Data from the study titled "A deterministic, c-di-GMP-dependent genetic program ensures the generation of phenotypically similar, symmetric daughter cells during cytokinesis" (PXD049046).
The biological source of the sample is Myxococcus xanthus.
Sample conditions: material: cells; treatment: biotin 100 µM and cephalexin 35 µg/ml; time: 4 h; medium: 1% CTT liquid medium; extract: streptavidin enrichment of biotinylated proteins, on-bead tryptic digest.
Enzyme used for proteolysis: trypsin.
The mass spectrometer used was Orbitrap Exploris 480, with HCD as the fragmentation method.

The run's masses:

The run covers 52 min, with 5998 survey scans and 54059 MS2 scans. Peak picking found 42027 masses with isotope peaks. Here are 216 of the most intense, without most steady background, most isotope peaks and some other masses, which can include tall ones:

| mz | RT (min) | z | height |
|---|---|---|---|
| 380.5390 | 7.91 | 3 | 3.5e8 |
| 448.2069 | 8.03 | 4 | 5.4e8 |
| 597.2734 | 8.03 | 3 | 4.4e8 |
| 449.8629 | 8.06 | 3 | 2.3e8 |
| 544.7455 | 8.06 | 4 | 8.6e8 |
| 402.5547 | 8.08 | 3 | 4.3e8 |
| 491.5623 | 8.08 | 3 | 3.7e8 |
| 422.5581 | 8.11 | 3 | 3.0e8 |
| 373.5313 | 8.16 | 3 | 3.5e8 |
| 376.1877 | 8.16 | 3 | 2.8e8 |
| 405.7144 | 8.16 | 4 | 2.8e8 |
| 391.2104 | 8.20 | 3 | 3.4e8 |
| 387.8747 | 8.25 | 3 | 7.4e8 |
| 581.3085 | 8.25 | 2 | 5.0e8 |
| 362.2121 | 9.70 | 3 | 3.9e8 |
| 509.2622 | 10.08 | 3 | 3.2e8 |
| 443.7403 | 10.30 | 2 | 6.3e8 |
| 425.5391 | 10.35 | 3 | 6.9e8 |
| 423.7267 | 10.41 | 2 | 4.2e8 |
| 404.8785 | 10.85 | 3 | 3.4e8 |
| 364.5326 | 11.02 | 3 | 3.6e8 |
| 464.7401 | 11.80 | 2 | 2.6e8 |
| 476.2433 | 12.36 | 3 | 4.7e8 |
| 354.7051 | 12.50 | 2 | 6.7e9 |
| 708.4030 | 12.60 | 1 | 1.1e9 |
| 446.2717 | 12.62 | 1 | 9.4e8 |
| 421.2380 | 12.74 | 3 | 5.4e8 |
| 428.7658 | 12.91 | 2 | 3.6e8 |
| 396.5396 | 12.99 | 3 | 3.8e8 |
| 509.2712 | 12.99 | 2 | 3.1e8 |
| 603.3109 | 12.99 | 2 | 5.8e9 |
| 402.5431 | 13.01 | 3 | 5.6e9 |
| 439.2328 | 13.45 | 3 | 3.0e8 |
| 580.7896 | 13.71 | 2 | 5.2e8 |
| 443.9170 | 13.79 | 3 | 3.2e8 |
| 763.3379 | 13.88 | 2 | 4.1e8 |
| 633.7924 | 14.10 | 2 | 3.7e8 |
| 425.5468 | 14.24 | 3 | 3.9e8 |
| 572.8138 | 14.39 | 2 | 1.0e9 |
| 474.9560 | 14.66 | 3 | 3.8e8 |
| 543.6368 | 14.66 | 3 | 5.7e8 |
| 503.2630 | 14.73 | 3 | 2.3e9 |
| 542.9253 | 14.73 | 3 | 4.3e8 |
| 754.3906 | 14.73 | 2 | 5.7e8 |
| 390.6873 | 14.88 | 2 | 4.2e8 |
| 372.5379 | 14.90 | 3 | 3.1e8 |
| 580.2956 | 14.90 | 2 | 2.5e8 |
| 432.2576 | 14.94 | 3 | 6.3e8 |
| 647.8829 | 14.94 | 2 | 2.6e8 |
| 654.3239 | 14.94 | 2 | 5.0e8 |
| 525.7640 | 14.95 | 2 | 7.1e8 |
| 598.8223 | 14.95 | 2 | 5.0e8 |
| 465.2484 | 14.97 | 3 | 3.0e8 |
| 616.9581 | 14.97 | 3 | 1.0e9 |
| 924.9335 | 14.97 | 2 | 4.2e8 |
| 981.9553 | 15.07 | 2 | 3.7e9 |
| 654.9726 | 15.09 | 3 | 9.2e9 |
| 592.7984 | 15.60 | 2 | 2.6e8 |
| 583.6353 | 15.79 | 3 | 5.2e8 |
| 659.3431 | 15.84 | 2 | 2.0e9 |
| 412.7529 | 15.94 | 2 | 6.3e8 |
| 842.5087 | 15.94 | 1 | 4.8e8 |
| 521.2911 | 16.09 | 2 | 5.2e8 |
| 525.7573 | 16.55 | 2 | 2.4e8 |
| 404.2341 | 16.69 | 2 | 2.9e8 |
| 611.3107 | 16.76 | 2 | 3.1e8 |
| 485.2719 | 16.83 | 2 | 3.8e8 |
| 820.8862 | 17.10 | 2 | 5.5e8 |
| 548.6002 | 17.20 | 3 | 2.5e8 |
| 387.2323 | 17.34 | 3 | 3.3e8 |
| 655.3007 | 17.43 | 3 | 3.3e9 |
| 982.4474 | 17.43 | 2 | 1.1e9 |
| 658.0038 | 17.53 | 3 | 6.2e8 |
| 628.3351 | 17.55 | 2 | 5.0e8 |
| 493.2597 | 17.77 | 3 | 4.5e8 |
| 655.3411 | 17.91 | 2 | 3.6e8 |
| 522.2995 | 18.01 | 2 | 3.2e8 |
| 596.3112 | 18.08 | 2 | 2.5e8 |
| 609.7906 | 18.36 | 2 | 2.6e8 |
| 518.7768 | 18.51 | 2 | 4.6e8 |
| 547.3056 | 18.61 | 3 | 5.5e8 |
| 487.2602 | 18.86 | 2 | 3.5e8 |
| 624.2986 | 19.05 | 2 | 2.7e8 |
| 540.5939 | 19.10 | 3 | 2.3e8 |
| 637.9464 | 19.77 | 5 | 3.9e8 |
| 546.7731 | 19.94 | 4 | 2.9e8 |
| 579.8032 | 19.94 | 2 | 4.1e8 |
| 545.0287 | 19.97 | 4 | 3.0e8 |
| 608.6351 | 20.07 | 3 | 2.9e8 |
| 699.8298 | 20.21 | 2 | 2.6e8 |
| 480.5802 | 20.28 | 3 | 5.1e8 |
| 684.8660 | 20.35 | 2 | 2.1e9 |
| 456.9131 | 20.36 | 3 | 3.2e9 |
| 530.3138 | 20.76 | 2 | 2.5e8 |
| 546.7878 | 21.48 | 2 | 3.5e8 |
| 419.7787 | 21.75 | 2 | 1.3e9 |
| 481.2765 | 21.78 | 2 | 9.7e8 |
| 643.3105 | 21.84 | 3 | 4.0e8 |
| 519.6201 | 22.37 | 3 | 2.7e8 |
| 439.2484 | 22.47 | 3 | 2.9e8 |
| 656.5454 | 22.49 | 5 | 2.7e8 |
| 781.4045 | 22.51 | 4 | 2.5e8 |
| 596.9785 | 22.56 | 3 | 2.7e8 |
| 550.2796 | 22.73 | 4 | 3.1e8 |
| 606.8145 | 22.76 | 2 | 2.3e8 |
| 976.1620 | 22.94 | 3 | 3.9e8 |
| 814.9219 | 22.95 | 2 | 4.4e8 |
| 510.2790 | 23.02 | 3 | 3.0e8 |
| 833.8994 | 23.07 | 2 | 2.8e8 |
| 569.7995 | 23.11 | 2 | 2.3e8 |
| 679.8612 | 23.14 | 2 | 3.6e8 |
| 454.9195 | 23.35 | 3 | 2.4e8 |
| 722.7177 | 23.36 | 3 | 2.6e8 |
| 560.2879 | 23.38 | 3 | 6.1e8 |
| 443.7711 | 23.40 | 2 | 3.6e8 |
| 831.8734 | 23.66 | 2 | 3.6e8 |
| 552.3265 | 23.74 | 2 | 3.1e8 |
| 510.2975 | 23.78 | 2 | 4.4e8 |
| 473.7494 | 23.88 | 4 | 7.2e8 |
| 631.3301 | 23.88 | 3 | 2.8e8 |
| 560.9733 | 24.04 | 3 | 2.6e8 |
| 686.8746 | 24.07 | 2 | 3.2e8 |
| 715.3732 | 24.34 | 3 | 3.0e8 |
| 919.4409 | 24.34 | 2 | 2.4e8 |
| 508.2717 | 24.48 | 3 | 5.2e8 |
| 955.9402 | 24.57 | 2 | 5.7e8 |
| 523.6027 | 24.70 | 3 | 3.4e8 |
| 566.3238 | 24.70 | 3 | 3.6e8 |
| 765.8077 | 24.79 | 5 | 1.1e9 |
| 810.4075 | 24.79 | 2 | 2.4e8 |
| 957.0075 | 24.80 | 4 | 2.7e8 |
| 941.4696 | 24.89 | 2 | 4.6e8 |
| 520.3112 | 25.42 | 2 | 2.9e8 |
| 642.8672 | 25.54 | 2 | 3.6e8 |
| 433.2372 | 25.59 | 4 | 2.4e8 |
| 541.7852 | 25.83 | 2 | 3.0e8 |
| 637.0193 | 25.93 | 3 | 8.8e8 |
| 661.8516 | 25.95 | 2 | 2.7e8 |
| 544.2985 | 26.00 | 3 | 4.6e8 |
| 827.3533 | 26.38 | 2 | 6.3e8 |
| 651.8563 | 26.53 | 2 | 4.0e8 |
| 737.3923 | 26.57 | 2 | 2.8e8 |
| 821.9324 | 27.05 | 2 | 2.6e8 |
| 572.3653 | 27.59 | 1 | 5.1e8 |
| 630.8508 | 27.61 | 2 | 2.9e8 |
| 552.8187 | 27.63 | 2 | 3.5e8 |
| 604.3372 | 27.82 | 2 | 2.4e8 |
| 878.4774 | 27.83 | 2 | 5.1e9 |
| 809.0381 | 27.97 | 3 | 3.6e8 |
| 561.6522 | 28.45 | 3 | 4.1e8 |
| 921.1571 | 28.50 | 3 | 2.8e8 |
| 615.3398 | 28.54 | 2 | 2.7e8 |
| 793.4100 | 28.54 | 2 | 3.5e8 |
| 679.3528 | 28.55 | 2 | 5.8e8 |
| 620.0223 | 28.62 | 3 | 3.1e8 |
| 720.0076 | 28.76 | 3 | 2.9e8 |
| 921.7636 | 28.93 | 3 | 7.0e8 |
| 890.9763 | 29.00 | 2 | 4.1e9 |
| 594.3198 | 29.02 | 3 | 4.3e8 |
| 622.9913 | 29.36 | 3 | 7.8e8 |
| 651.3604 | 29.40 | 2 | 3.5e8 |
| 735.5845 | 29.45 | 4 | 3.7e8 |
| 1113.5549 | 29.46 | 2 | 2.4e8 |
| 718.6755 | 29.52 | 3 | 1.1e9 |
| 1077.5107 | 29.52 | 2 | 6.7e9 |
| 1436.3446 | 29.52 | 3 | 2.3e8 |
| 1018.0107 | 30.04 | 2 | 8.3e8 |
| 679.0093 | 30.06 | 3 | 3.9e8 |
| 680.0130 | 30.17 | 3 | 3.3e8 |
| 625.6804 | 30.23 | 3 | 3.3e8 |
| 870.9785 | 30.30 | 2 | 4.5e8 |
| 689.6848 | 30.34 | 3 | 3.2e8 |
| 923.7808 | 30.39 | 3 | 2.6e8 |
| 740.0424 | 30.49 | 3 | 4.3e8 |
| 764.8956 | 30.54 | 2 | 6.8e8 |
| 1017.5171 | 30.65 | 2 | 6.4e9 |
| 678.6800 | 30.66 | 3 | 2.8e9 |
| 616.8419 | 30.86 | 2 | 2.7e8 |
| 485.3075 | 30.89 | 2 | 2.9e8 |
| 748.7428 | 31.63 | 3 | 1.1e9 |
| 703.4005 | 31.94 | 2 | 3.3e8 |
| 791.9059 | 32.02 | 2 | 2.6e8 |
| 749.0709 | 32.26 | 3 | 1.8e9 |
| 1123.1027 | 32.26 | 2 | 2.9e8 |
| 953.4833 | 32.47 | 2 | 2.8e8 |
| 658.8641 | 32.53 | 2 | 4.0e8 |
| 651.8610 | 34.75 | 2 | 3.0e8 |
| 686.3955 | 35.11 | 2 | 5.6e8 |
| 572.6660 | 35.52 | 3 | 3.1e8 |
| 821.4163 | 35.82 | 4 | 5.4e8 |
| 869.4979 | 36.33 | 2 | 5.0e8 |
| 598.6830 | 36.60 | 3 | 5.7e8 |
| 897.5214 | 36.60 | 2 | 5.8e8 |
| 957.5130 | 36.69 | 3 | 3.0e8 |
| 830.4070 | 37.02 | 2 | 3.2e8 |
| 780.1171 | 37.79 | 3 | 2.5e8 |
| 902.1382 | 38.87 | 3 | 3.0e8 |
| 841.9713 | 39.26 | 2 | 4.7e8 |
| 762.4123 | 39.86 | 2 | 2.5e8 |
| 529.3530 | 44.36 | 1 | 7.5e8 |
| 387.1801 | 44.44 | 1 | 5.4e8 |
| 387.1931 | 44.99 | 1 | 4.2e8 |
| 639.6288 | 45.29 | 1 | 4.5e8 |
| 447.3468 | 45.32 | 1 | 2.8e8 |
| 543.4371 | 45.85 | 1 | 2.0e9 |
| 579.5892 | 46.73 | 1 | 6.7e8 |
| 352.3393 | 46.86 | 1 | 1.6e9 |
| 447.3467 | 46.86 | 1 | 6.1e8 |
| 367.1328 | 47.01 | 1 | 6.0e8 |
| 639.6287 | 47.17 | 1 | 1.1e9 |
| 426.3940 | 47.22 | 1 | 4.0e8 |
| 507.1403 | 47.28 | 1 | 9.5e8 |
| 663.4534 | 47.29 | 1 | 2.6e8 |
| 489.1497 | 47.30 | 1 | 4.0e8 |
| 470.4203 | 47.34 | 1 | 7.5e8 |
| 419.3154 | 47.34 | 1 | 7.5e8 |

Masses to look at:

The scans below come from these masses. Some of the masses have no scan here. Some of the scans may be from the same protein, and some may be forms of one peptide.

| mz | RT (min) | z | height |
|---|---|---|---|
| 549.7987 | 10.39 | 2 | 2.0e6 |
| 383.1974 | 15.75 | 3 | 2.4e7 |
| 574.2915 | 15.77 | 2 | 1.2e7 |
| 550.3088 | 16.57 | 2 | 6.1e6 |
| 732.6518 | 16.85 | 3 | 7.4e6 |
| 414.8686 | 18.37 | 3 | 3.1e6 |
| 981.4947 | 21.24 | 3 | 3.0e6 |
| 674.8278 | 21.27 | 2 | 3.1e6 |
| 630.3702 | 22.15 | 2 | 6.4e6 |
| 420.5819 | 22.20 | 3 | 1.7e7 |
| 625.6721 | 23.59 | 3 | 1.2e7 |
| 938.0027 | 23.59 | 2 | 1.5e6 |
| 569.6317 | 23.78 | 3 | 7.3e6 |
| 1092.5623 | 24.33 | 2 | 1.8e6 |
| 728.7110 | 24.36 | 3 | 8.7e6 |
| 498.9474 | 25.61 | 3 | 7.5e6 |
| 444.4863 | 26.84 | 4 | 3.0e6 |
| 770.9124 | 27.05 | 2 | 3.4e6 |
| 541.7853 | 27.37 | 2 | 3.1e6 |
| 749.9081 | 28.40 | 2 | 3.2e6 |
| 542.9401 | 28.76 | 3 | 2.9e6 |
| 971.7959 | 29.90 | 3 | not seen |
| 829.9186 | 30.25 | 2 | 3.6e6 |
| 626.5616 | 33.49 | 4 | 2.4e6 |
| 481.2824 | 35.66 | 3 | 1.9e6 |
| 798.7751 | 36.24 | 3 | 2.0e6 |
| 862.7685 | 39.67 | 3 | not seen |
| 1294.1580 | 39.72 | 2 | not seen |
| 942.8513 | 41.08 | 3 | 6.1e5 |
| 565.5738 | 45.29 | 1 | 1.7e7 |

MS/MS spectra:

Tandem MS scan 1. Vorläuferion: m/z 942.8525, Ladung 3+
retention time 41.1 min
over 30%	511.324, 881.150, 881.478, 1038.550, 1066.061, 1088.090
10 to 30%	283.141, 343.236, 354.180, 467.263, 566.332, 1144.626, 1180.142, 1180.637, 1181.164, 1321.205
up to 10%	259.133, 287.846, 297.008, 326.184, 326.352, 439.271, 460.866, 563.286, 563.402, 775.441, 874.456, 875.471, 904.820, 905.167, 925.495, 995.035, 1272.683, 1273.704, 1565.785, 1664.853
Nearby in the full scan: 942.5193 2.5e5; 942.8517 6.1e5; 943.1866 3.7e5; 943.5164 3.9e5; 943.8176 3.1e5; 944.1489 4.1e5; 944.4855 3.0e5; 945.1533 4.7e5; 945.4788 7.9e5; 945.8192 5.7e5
Fragment assignments: {"283.14": "internal-PGQ", "343.24": "y3", "467.26": "b5", "511.32": "y5", "566.33": "internal-PGQALV", "904.82": "y26³⁺", "995.04": "y18²⁺", "1038.55": "y19²⁺", "1088.09": "y20²⁺", "1144.63": "y21²⁺", "1180.14": "y22²⁺", "1180.64": "y22²⁺ 13C", "1272.68": "y24²⁺", "1321.21": "y25²⁺"}
Candidates: {"LAPGQALVSFSNFTRPLMVAVDPAPVK with an M+1 precursor": "highly likely"}
Protein: Bipolar DNA helicase (BHS09_22475, A0AAE6G2M2)

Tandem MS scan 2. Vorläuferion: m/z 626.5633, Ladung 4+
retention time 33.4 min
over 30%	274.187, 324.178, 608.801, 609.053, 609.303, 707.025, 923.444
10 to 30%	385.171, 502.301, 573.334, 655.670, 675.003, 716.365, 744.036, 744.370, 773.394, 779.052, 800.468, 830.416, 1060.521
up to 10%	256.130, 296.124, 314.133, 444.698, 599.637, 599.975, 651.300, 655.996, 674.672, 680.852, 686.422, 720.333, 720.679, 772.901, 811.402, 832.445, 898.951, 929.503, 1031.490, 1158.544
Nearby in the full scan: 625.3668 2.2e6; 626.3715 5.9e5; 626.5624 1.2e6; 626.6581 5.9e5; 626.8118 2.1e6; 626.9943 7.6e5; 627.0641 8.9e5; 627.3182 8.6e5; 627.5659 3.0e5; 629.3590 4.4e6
Fragment assignments: {"256.13": "b3", "274.19": "y2", "296.12": "internal-PSE-H2O", "314.13": "internal-PSE", "385.17": "b4", "599.64": "y15³⁺", "599.98": "y15³⁺ 13C", "608.80": "y22⁴⁺", "609.05": "y22⁴⁺ 13C", "609.30": "y22⁴⁺ 13C2", "655.67": "y17³⁺", "674.67": "y18³⁺", "675.00": "y18³⁺ 13C", "680.85": "y11²⁺", "707.03": "y19³⁺", "716.37": "y12²⁺", "772.90": "y13²⁺", "779.05": "y21³⁺", "811.40": "y22³⁺", "830.42": "y14²⁺", "898.95": "y15²⁺"}
Candidates: {"APSEPGPAHDLAMALLEREEDVR": "almost certain"}
Protein: Conserved domain protein (MXAN_4194, Q1D4Q4)

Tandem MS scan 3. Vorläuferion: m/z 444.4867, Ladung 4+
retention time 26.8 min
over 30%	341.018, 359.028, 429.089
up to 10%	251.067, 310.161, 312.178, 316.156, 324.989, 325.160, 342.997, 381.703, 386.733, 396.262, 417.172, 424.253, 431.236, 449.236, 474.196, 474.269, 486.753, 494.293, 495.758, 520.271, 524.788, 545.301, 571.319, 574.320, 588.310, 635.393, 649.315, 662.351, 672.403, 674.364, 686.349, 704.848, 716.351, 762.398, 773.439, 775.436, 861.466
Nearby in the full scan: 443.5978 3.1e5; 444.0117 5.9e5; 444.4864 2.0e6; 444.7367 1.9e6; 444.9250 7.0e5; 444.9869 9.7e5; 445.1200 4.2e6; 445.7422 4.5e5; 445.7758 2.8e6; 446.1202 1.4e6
Fragment assignments: {"312.18": "y2", "316.16": "y5-H2O²⁺", "325.16": "y5²⁺", "381.70": "y6²⁺", "396.26": "a5", "417.17": "internal-PGFD", "424.25": "b5", "431.24": "y7²⁺", "449.24": "y3", "486.75": "y8-H2O²⁺", "495.76": "y8²⁺", "520.27": "y4", "571.32": "b6", "649.32": "y5", "686.35": "b7", "704.85": "y12²⁺", "762.40": "y6", "861.47": "y7"}
Candidates: {"VLGPGFDVEVLEAHHR": "almost certain"}
Protein: 4-hydroxy-tetrahydrodipicolinate reductase (dapB, Q1CZV9)

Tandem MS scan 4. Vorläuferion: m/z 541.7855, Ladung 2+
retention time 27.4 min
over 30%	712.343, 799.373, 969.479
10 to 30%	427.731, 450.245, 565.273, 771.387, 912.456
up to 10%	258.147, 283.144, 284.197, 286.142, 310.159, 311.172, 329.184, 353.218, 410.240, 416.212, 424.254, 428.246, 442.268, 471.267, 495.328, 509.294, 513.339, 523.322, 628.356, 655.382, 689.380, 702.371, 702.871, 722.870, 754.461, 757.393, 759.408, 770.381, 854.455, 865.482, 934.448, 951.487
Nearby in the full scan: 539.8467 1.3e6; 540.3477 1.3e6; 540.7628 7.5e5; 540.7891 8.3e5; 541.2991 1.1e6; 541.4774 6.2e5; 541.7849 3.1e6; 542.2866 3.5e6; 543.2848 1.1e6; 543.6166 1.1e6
Fragment assignments: {"258.15": "internal-GLS", "283.14": "y4²⁺", "284.20": "b3", "353.22": "b4-H2O", "450.25": "y3", "565.27": "y4", "712.34": "y5", "799.37": "y6", "912.46": "y7", "969.48": "y8"}
Candidates: {"LGLSFDQFR": "almost certain"}
Protein: AAA family ATPase (HNV28_00085, A0A7Y4ICK4)

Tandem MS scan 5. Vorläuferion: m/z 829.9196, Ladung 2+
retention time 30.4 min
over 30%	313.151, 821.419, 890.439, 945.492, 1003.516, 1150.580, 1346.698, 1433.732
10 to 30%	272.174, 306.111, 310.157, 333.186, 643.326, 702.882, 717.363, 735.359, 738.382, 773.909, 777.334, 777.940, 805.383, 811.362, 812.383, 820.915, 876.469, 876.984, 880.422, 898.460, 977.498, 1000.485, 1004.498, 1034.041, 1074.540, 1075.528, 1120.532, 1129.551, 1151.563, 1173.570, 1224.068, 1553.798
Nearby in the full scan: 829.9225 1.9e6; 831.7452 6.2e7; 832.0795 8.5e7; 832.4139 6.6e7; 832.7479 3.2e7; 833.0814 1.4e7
Fragment assignments: {"313.15": "b3", "333.19": "y3", "717.36": "y13²⁺", "777.33": "y7", "820.92": "precursor-H2O²⁺", "821.42": "precursor-NH3²⁺", "890.44": "y8", "1003.52": "y9", "1150.58": "y10", "1346.70": "y12", "1433.73": "y13"}
Candidates: {"PQSPVFLLDEAESAR": "almost certain"}
Protein: Bipolar DNA helicase (BHS09_22475, A0AAE6G2M2)

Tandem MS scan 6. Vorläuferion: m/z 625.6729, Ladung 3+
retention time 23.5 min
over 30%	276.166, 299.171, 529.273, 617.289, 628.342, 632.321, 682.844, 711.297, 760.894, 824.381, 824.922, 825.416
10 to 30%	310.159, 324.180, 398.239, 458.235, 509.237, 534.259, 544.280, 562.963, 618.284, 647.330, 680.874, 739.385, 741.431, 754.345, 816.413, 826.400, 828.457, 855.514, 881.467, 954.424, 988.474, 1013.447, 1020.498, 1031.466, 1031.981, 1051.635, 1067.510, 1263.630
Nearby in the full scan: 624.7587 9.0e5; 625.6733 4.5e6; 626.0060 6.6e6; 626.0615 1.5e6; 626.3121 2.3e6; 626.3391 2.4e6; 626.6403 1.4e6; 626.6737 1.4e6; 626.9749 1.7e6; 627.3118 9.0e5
Fragment assignments: {"276.17": "y2", "299.17": "b3", "398.24": "b4", "534.26": "y9²⁺", "617.29": "y5", "632.32": "y11²⁺", "682.84": "y12²⁺", "739.39": "y13²⁺", "754.35": "y6", "954.42": "y8", "1067.51": "y9", "1263.63": "y11"}
Candidates: {"AVQVLTPVLEAHPEDTR": "almost certain"}
Protein: Conserved domain protein (MXAN_4194, Q1D4Q4)

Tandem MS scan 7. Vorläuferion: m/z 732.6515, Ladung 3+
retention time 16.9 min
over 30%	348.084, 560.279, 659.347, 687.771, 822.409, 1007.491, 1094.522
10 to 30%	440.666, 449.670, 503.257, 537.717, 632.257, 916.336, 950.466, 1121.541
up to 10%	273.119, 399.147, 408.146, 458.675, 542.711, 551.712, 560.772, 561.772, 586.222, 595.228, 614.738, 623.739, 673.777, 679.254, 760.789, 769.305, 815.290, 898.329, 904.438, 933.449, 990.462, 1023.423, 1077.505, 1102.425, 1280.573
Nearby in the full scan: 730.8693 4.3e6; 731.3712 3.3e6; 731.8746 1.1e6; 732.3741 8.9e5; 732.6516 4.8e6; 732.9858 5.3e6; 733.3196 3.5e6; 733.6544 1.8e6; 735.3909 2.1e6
Fragment assignments: no assignments
Candidates: unidentified

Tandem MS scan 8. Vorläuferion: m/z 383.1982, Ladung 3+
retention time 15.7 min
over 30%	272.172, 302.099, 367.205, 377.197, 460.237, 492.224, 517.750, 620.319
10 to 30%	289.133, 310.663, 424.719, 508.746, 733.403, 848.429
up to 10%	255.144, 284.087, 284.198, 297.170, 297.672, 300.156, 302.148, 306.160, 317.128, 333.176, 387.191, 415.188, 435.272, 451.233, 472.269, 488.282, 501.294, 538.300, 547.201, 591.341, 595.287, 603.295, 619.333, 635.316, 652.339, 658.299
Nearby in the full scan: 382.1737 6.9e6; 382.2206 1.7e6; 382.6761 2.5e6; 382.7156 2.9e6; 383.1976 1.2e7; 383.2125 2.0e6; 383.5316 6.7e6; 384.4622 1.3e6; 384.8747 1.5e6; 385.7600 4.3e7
Fragment assignments: {"289.13": "y2-NH3", "300.16": "b3", "302.10": "internal-DAD", "302.15": "y5-NH3²⁺", "306.16": "y2", "310.66": "y5²⁺", "367.21": "y6²⁺", "377.20": "y3", "424.72": "y7²⁺", "451.23": "y8-H2O²⁺", "460.24": "y8²⁺", "492.22": "y4", "508.75": "y9-H2O²⁺", "517.75": "y9²⁺", "603.30": "y5-NH3", "620.32": "y5", "733.40": "y6", "848.43": "y7"}
Candidates: {"IDADLKDAMR": "almost certain"}
Protein: Glutamyl-tRNA amidotransferase (Q50854)

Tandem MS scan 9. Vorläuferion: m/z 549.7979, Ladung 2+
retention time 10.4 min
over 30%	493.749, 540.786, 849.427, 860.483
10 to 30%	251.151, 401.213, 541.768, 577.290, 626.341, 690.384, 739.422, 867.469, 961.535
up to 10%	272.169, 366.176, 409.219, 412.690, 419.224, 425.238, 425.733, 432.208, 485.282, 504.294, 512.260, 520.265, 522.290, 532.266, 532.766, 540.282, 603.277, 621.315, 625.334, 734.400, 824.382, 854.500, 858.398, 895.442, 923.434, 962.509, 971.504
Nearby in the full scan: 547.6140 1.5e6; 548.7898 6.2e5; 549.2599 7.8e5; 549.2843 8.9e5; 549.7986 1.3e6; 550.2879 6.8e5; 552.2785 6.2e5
Fragment assignments: {"401.21": "y5-H2O", "409.22": "b4", "419.22": "y5", "504.29": "b5-H2O", "520.27": "y6", "540.79": "precursor-H2O²⁺", "577.29": "y7", "690.38": "y8", "860.48": "y10", "961.54": "y11"}
Candidates: {"HTGIIGTTGGGK": "almost certain"}
Protein: Bipolar DNA helicase (BHS09_22475, A0AAE6G2M2)
Likely co-fragmented peptide: LHDLASTQSK [z=2] - b2 251.15, b3 366.18, y6 621.32, y7 734.40, y8 849.43

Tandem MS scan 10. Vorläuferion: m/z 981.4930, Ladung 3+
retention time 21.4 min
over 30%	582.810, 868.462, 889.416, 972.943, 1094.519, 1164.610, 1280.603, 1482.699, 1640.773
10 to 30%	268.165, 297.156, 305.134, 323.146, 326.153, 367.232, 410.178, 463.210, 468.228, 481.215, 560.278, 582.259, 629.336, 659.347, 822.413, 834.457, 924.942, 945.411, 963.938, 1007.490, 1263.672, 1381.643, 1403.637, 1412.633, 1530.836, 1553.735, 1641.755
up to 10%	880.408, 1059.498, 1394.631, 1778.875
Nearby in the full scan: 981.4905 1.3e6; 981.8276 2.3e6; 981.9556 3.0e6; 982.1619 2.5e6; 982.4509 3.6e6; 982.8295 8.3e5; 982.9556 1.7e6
Fragment assignments: no assignments
Candidates: unassigned
A peptide near this m/z would explain some peaks: NAHSATTWSGQYVGGAEAR [z=2] - b3 323.15, b4 410.18, b5 481.22, y6 560.28, b6 582.26, y7 659.35, y8 822.41, y10 1007.49, y11 1094.52, y12 1280.60, y13 1381.64, b13 1403.64, y14 1482.70, y15 1553.74, y16 1640.77

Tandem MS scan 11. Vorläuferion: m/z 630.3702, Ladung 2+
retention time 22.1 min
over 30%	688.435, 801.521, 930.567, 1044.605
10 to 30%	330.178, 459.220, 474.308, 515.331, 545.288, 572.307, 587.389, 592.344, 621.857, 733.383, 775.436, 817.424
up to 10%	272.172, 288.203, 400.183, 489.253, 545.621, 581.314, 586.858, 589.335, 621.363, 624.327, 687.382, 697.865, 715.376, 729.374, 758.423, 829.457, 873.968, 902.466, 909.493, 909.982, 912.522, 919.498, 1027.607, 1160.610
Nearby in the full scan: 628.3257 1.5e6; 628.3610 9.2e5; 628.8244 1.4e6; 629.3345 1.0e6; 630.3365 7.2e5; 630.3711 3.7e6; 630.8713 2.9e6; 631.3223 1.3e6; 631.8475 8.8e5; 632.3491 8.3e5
Fragment assignments: {"288.20": "y2", "330.18": "b3", "459.22": "b4", "474.31": "y4", "572.31": "b5", "586.86": "y10²⁺", "587.39": "y5", "621.36": "precursor-H2O²⁺", "621.86": "precursor-NH3²⁺", "688.44": "y6", "801.52": "y7", "930.57": "y8", "1044.61": "y9"}
Candidates: {"SKNELTLSVLR": "almost certain"}
Protein: Glutamyl-tRNA amidotransferase (Q50854)

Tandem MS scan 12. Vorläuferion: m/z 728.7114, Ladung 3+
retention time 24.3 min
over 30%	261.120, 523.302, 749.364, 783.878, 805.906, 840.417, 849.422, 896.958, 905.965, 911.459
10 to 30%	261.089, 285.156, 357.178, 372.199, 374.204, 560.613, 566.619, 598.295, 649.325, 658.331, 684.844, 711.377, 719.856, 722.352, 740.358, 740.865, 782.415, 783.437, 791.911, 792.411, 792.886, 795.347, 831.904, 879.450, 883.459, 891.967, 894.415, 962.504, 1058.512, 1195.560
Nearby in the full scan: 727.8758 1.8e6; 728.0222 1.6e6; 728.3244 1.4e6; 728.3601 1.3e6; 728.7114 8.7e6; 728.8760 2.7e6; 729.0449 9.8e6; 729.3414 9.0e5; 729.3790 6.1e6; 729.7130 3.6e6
Fragment assignments: {"261.12": "y2", "357.18": "y3-NH3", "372.20": "b4", "374.20": "y3", "598.30": "b6", "649.33": "b12²⁺", "684.84": "b13²⁺", "711.38": "b7", "740.36": "b14-H2O²⁺", "740.87": "b14-H2O²⁺ 13C", "749.36": "b14²⁺", "782.42": "b8", "805.91": "b15²⁺", "840.42": "b16-H2O²⁺", "849.42": "b16²⁺", "883.46": "a9", "896.96": "b17-H2O²⁺", "905.97": "b17²⁺", "911.46": "b9", "962.50": "b18²⁺"}
Candidates: {"TGGRPELAEKEEAEISILQN": "almost certain"}
Protein: Glutamyl-tRNA amidotransferase (Q50854)

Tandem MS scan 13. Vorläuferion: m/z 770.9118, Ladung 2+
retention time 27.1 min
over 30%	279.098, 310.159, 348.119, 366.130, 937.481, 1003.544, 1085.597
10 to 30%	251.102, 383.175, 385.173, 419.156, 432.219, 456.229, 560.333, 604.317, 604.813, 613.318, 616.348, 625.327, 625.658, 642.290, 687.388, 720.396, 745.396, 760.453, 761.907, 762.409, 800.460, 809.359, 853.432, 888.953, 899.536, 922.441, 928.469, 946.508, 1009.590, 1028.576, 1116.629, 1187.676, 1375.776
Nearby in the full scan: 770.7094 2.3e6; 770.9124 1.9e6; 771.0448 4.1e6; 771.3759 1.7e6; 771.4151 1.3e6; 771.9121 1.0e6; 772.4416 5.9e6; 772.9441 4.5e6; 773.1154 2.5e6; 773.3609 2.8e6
Fragment assignments: {"432.22": "y3", "456.23": "b2", "616.35": "y5", "642.29": "b4", "687.39": "y6", "720.40": "y11²⁺", "761.91": "precursor-H2O²⁺", "762.41": "precursor-NH3²⁺", "800.46": "y7", "899.54": "y8", "1028.58": "y9", "1085.60": "y10"}
Candidates: {"TK[Biotin]GEVLAAIQER": "highly likely"}
Protein: AAA family ATPase (HNV28_00085, A0A7Y4ICK4)

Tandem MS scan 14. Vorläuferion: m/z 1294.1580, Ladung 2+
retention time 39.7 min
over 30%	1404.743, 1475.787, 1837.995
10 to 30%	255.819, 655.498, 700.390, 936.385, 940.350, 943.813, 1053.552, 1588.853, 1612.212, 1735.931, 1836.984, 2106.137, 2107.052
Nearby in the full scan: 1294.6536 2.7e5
Fragment assignments: {"1053.55": "y19²⁺", "1404.74": "y12", "1475.79": "y13", "1588.85": "y14", "1735.93": "y15", "1836.98": "y16", "1838.00": "y16 13C", "2106.14": "y19"}
Candidates: {"DYTTPTATFIAPEVTLDESLVFR with an M+1 precursor": "highly likely"}
Protein: Peptidase, M36 (Fungalysin) family (MXAN_3564, Q1D6G9)

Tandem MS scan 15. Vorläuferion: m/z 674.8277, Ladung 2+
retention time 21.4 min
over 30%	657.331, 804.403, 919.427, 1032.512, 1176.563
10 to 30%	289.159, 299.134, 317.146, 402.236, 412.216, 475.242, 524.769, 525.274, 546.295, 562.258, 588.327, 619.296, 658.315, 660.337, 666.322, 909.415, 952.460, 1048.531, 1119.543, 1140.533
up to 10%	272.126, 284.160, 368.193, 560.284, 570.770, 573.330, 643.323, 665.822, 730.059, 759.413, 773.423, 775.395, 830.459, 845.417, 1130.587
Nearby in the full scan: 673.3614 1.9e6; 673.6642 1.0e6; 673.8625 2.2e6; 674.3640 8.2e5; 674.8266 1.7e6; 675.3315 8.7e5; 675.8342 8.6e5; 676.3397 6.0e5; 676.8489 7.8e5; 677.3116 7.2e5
Fragment assignments: {"289.16": "y2", "299.13": "b4-H2O", "317.15": "b4", "412.22": "b5-H2O", "475.24": "y3", "588.33": "y4", "665.82": "precursor-H2O²⁺", "666.32": "precursor-NH3²⁺", "804.40": "y6", "919.43": "y7", "1032.51": "y8", "1119.54": "y9", "1176.56": "y10"}
Candidates: {"TAGSIDESLWNR": "almost certain"}
Protein: Bipolar DNA helicase (BHS09_22475, A0AAE6G2M2)

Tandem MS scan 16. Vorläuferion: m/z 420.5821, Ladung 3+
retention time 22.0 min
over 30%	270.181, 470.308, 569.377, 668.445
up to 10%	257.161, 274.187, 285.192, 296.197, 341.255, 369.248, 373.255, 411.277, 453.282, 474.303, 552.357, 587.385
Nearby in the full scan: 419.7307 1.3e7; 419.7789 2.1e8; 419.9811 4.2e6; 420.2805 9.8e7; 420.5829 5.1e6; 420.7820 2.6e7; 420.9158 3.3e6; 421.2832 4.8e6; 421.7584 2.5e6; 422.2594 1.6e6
Fragment assignments: {"285.19": "y5-H2O²⁺", "474.30": "y4", "569.38": "y5-H2O", "587.39": "y5"}
Candidates: {"SKNELTLSVLR": "about even"}
Protein: Glutamyl-tRNA amidotransferase (Q50854), if the peptide is right
Likely co-fragmented peptide: GLVVPVVR [z=2] - b3 270.18, y2 274.19, b4 369.25, y3 373.26, y4 470.31, y6 668.45

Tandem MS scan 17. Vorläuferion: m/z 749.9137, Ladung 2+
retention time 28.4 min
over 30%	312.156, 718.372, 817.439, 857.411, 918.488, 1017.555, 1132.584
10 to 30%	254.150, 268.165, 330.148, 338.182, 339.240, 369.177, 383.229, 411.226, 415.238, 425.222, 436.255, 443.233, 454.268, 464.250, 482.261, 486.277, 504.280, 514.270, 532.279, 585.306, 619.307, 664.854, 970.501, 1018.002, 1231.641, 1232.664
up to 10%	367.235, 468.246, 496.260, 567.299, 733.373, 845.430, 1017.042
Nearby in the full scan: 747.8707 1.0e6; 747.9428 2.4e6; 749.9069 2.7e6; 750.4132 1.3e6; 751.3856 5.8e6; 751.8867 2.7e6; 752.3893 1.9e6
Fragment assignments: {"254.15": "internal-GPV", "268.17": "b3", "312.16": "internal-PVD", "339.24": "a4", "367.24": "b4", "369.18": "internal-GPVD", "411.23": "internal-PVDV", "454.27": "a5", "464.25": "b5-H2O", "482.26": "b5", "504.28": "y4", "619.31": "y5", "664.85": "y12²⁺", "718.37": "y6", "817.44": "y7", "918.49": "y8", "1017.56": "y9", "1132.58": "y10", "1231.64": "y11"}
Candidates: {"LGPVDVTVVDSLER": "highly likely"}
Protein: 4-hydroxy-tetrahydrodipicolinate reductase (dapB, Q1CZV9)

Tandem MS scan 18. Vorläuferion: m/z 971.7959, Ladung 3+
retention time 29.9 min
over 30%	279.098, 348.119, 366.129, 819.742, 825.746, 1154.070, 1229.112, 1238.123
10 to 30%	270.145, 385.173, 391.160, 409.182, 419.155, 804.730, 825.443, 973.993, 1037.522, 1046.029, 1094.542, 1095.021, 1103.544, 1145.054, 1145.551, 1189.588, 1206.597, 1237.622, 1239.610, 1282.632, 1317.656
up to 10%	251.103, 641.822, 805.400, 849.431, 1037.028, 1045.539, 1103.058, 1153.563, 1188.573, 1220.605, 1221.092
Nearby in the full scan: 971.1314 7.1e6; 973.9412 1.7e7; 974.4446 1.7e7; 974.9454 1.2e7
Fragment assignments: no assignments
Candidates: no peptide assigned

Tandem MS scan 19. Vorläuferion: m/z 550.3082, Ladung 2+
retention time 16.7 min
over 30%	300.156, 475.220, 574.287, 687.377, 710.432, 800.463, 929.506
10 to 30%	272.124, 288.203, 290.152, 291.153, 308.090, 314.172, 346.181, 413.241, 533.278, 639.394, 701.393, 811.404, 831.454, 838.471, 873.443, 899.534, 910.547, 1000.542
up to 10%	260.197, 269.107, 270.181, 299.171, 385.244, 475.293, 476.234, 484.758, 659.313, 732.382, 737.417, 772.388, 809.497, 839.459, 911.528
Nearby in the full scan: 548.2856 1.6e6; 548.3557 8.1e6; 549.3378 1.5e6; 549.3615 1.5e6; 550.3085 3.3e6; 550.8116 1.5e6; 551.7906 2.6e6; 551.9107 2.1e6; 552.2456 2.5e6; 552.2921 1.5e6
Fragment assignments: {"300.16": "b3", "314.17": "internal-AEI", "346.18": "y3", "385.24": "a4", "413.24": "b4", "475.22": "y4", "574.29": "y5", "687.38": "y6", "800.46": "y7", "929.51": "y8", "1000.54": "y9"}
Candidates: {"VAEILVENGR": "highly likely"}
Protein: Biotin carboxyl carrier protein of acetyl-CoA carboxylase (accB, Q1D0B8)

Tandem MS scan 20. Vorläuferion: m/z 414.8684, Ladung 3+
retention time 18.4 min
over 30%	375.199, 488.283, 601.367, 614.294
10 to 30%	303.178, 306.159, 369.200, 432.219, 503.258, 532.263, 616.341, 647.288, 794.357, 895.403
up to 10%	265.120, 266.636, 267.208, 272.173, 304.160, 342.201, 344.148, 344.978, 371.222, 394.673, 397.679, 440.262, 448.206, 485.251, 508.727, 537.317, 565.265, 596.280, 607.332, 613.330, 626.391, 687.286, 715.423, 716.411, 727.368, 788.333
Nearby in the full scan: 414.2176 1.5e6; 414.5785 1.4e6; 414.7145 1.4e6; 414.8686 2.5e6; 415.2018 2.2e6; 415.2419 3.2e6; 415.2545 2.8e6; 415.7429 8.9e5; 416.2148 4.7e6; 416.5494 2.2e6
Fragment assignments: {"266.64": "y4²⁺", "369.20": "y3", "397.68": "y6²⁺", "448.21": "y7²⁺", "532.26": "y4", "647.29": "y5", "794.36": "y6", "895.40": "y7"}
Candidates: {"LAYTFDYHGR": "almost certain"}
Protein: Bipolar DNA helicase (BHS09_22475, A0AAE6G2M2)

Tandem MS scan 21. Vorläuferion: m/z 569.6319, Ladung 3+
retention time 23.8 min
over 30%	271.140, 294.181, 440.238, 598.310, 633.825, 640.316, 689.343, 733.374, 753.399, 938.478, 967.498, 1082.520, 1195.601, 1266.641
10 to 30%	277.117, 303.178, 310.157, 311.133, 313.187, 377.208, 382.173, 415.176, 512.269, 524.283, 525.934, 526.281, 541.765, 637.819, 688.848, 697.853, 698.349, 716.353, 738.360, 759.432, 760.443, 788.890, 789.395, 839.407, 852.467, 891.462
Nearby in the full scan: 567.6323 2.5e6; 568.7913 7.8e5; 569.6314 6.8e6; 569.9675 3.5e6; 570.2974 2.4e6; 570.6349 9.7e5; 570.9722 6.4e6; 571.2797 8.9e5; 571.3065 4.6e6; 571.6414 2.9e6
Fragment assignments: {"271.14": "internal-AQA", "303.18": "y2", "313.19": "b3", "377.21": "y6²⁺", "440.24": "y3", "541.77": "y9²⁺", "598.31": "y10²⁺", "633.83": "y11²⁺", "640.32": "y5", "688.85": "y12-H2O²⁺", "689.34": "y12-NH3²⁺", "697.85": "y12²⁺", "698.35": "y12²⁺ 13C", "733.37": "y13²⁺", "753.40": "y6", "788.89": "y14-NH3²⁺", "789.40": "y14-NH3²⁺ 13C", "852.47": "y7", "967.50": "y8", "1082.52": "y9", "1195.60": "y10", "1266.64": "y11"}
Candidates: {"LQAQALDDVLAEHQR": "almost certain"}
Protein: Conserved domain protein (MXAN_4194, Q1D4Q4)

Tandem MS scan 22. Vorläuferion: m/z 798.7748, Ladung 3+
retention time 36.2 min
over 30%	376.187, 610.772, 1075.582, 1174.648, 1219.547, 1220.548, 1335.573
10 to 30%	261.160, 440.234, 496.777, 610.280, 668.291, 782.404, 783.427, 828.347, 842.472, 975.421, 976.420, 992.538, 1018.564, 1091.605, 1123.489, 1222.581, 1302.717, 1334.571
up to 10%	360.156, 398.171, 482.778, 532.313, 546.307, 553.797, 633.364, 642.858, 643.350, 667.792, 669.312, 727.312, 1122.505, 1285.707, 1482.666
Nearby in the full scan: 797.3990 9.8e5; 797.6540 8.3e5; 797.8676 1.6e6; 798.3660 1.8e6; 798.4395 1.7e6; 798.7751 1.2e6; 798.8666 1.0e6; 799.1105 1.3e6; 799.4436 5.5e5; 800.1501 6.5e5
Fragment assignments: no assignments
Candidates: unknown

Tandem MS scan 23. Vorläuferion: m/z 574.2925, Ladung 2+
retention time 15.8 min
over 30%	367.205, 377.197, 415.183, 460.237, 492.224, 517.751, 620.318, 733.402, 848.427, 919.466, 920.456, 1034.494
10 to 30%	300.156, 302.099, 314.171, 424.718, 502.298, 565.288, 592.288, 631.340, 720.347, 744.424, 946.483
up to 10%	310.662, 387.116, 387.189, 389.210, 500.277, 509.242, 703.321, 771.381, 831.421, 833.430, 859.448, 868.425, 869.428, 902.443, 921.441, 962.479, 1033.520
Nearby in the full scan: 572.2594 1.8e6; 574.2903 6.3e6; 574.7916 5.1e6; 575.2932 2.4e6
Same neutral mass as scan 8, in a different charge state and at about the same time. Recurring here: scan 8's y5, y5²⁺, y6, y6²⁺, y7, y7²⁺, y8²⁺ and y9²⁺.
Fragment assignments: {"300.16": "b3", "302.10": "internal-DAD", "310.66": "y5²⁺", "367.21": "y6²⁺", "377.20": "y3", "387.19": "a4", "415.18": "b4", "424.72": "y7²⁺", "460.24": "y8²⁺", "492.22": "y4", "509.24": "y9-NH3²⁺", "517.75": "y9²⁺", "565.29": "precursor-H2O²⁺", "620.32": "y5", "733.40": "y6", "771.38": "b7", "848.43": "y7", "902.44": "y8-NH3", "919.47": "y8", "1034.49": "y9"}
Candidates: {"IDADLKDAMR": "almost certain"}
Protein: Glutamyl-tRNA amidotransferase (Q50854)
Likely co-fragmented peptide: LAELQGMQTR [z=2] - b3 314.17, y5 592.29, y6 720.35, y7 833.43

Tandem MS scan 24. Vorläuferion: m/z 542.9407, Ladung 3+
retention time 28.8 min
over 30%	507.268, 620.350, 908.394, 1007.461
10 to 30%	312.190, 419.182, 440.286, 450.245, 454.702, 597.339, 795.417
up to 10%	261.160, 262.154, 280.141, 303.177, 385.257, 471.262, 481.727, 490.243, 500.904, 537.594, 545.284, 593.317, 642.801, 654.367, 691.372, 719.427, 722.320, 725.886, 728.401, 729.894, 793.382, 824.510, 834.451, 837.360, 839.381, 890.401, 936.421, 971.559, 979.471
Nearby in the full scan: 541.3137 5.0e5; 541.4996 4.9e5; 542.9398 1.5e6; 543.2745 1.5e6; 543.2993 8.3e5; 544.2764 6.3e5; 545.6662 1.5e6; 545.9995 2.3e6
Fragment assignments: {"303.18": "y2", "450.25": "y3", "454.70": "b9²⁺", "490.24": "y4-NH3", "507.27": "y4", "620.35": "y5", "719.43": "y6", "722.32": "b7", "834.45": "y7", "908.39": "b9", "979.47": "a10", "1007.46": "b10"}
Candidates: {"APGLHDMADVLGFQR": "almost certain"}
Protein: 4-hydroxy-tetrahydrodipicolinate reductase (dapB, Q1CZV9)

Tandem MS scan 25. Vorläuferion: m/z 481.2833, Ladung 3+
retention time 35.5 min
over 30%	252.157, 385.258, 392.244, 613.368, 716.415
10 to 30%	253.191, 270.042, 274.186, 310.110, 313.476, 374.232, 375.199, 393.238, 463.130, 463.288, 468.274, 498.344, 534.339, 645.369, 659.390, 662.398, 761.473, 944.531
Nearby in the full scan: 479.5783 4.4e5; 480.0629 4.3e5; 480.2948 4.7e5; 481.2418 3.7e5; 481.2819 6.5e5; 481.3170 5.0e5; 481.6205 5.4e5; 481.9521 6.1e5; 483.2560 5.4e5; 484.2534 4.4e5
Fragment assignments: no assignments
Candidates: not identified

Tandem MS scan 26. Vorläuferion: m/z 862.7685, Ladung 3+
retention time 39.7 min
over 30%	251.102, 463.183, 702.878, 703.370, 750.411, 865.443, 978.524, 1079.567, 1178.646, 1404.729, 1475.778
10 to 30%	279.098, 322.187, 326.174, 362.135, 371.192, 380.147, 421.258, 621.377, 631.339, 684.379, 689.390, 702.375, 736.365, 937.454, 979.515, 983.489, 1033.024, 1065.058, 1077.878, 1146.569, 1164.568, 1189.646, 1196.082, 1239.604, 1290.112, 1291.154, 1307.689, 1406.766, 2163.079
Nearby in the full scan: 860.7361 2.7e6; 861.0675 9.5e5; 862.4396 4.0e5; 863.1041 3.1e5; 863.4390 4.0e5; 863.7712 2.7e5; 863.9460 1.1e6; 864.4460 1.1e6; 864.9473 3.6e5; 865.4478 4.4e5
Fragment assignments: {"251.10": "a2", "279.10": "b2", "322.19": "y2", "326.17": "internal-PEV", "362.14": "b3-H2O", "371.19": "internal-TPTA", "380.15": "b3", "421.26": "y3", "463.18": "b4-H2O", "621.38": "y5", "702.88": "y12²⁺", "750.41": "y6", "865.44": "y7", "978.52": "y8", "1079.57": "y9", "1164.57": "b11-H2O", "1178.65": "y10", "1307.69": "y11", "1404.73": "y12", "1475.78": "y13"}
Candidates: {"DYTTPTATFIAPEVTLDESLVFR": "almost certain"}
Protein: Peptidase, M36 (Fungalysin) family (MXAN_3564, Q1D6G9)

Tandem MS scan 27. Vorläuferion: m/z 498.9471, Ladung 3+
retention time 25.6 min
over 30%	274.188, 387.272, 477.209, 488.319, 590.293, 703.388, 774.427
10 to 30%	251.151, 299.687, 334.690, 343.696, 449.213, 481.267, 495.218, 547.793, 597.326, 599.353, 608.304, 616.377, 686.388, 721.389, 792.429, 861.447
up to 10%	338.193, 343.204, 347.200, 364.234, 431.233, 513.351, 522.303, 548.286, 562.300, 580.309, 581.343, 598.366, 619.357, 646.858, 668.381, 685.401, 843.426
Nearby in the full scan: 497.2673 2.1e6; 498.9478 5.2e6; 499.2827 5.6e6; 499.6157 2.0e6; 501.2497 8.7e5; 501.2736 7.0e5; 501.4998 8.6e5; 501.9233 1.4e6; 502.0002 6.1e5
Fragment assignments: {"251.15": "internal-LH", "274.19": "y2", "299.69": "y5-H2O²⁺", "343.20": "y6-H2O²⁺", "343.70": "y6-NH3²⁺", "364.23": "internal-LHL", "387.27": "y3", "477.21": "b4-H2O", "488.32": "y4", "495.22": "b4", "580.31": "a5", "590.29": "b5-H2O", "598.37": "y5-H2O", "599.35": "y5-NH3", "608.30": "b5", "616.38": "y5", "685.40": "y6-H2O", "686.39": "y6-NH3", "721.39": "b6", "792.43": "b7", "861.45": "b8-H2O"}
Candidates: {"EDLHLLASQTLVR": "almost certain"}
Protein: Bipolar DNA helicase (BHS09_22475, A0AAE6G2M2)

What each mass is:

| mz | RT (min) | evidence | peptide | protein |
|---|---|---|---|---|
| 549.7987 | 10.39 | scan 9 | HTGIIGTTGGGK | Bipolar DNA helicase (A0AAE6G2M2) |
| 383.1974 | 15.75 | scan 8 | IDADLKDAMR | Glutamyl-tRNA amidotransferase (Q50854) |
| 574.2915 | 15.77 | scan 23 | IDADLKDAMR | Glutamyl-tRNA amidotransferase (Q50854) |
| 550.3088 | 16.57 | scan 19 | VAEILVENGR | accB |
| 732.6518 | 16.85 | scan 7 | unassigned | - |
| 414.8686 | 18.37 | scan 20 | LAYTFDYHGR | Bipolar DNA helicase (A0AAE6G2M2) |
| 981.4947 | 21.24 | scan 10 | unassigned | - |
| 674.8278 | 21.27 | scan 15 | TAGSIDESLWNR | Bipolar DNA helicase (A0AAE6G2M2) |
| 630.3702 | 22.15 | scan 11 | SKNELTLSVLR | Glutamyl-tRNA amidotransferase (Q50854) |
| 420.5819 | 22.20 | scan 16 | SKNELTLSVLR (uncertain) | Glutamyl-tRNA amidotransferase (Q50854), if the peptide is right |
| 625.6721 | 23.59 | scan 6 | AVQVLTPVLEAHPEDTR | Conserved domain protein (Q1D4Q4) |
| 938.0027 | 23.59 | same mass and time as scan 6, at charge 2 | AVQVLTPVLEAHPEDTR | Conserved domain protein (Q1D4Q4) |
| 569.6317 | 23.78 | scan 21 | LQAQALDDVLAEHQR | Conserved domain protein (Q1D4Q4) |
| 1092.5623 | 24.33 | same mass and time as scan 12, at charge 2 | TGGRPELAEKEEAEISILQN | Glutamyl-tRNA amidotransferase (Q50854) |
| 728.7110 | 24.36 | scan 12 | TGGRPELAEKEEAEISILQN | Glutamyl-tRNA amidotransferase (Q50854) |
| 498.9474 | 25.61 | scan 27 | EDLHLLASQTLVR | Bipolar DNA helicase (A0AAE6G2M2) |
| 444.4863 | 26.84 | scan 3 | VLGPGFDVEVLEAHHR | dapB |
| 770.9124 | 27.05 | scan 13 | TK[Biotin]GEVLAAIQER | AAA family ATPase (A0A7Y4ICK4) |
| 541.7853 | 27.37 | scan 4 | LGLSFDQFR | AAA family ATPase (A0A7Y4ICK4) |
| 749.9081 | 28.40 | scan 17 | LGPVDVTVVDSLER | dapB |
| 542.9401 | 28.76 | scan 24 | APGLHDMADVLGFQR | dapB |
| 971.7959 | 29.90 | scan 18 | unassigned | - |
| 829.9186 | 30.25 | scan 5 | PQSPVFLLDEAESAR | Bipolar DNA helicase (A0AAE6G2M2) |
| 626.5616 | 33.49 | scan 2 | APSEPGPAHDLAMALLEREEDVR | Conserved domain protein (Q1D4Q4) |
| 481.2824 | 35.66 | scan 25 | unassigned | - |
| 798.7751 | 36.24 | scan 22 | unassigned | - |
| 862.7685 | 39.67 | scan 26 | DYTTPTATFIAPEVTLDESLVFR | Peptidase, M36 (Fungalysin) family (Q1D6G9) |
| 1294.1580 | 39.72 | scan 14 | DYTTPTATFIAPEVTLDESLVFR with an M+1 precursor | Peptidase, M36 (Fungalysin) family (Q1D6G9) |
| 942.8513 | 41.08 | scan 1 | LAPGQALVSFSNFTRPLMVAVDPAPVK with an M+1 precursor | Bipolar DNA helicase (A0AAE6G2M2) |
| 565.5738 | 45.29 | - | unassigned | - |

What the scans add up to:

- Scans 1, 5, 9, 15, 20 and 27: 6 peptides of Bipolar DNA helicase (BHS09_22475, A0AAE6G2M2). These scans cover residues 172-184, 226-235, 258-272, 306-317, 707-718 and 722-748 of its 753 residues.
- Scans 2, 6 and 21: 3 peptides of Conserved domain protein (MXAN_4194, Q1D4Q4). These scans cover residues 89-128 and 162-176 of its 178 residues.
- Scans 3, 17 and 24: 3 peptides of 4-hydroxy-tetrahydrodipicolinate reductase (dapB, Q1CZV9). These scans cover residues 51-64, 144-159 and 255-269 of its 271 residues.
- Scans 4 and 13: 2 peptides of AAA family ATPase (HNV28_00085, A0A7Y4ICK4). These scans cover residues 146-166 of its 1280 residues.
- Scans 8, 11, 12 and 23: 3 peptides of Glutamyl-tRNA amidotransferase (Q50854). These scans cover residues 31-51 and 94-113 of its 175 residues. Scan 16 may belong here too.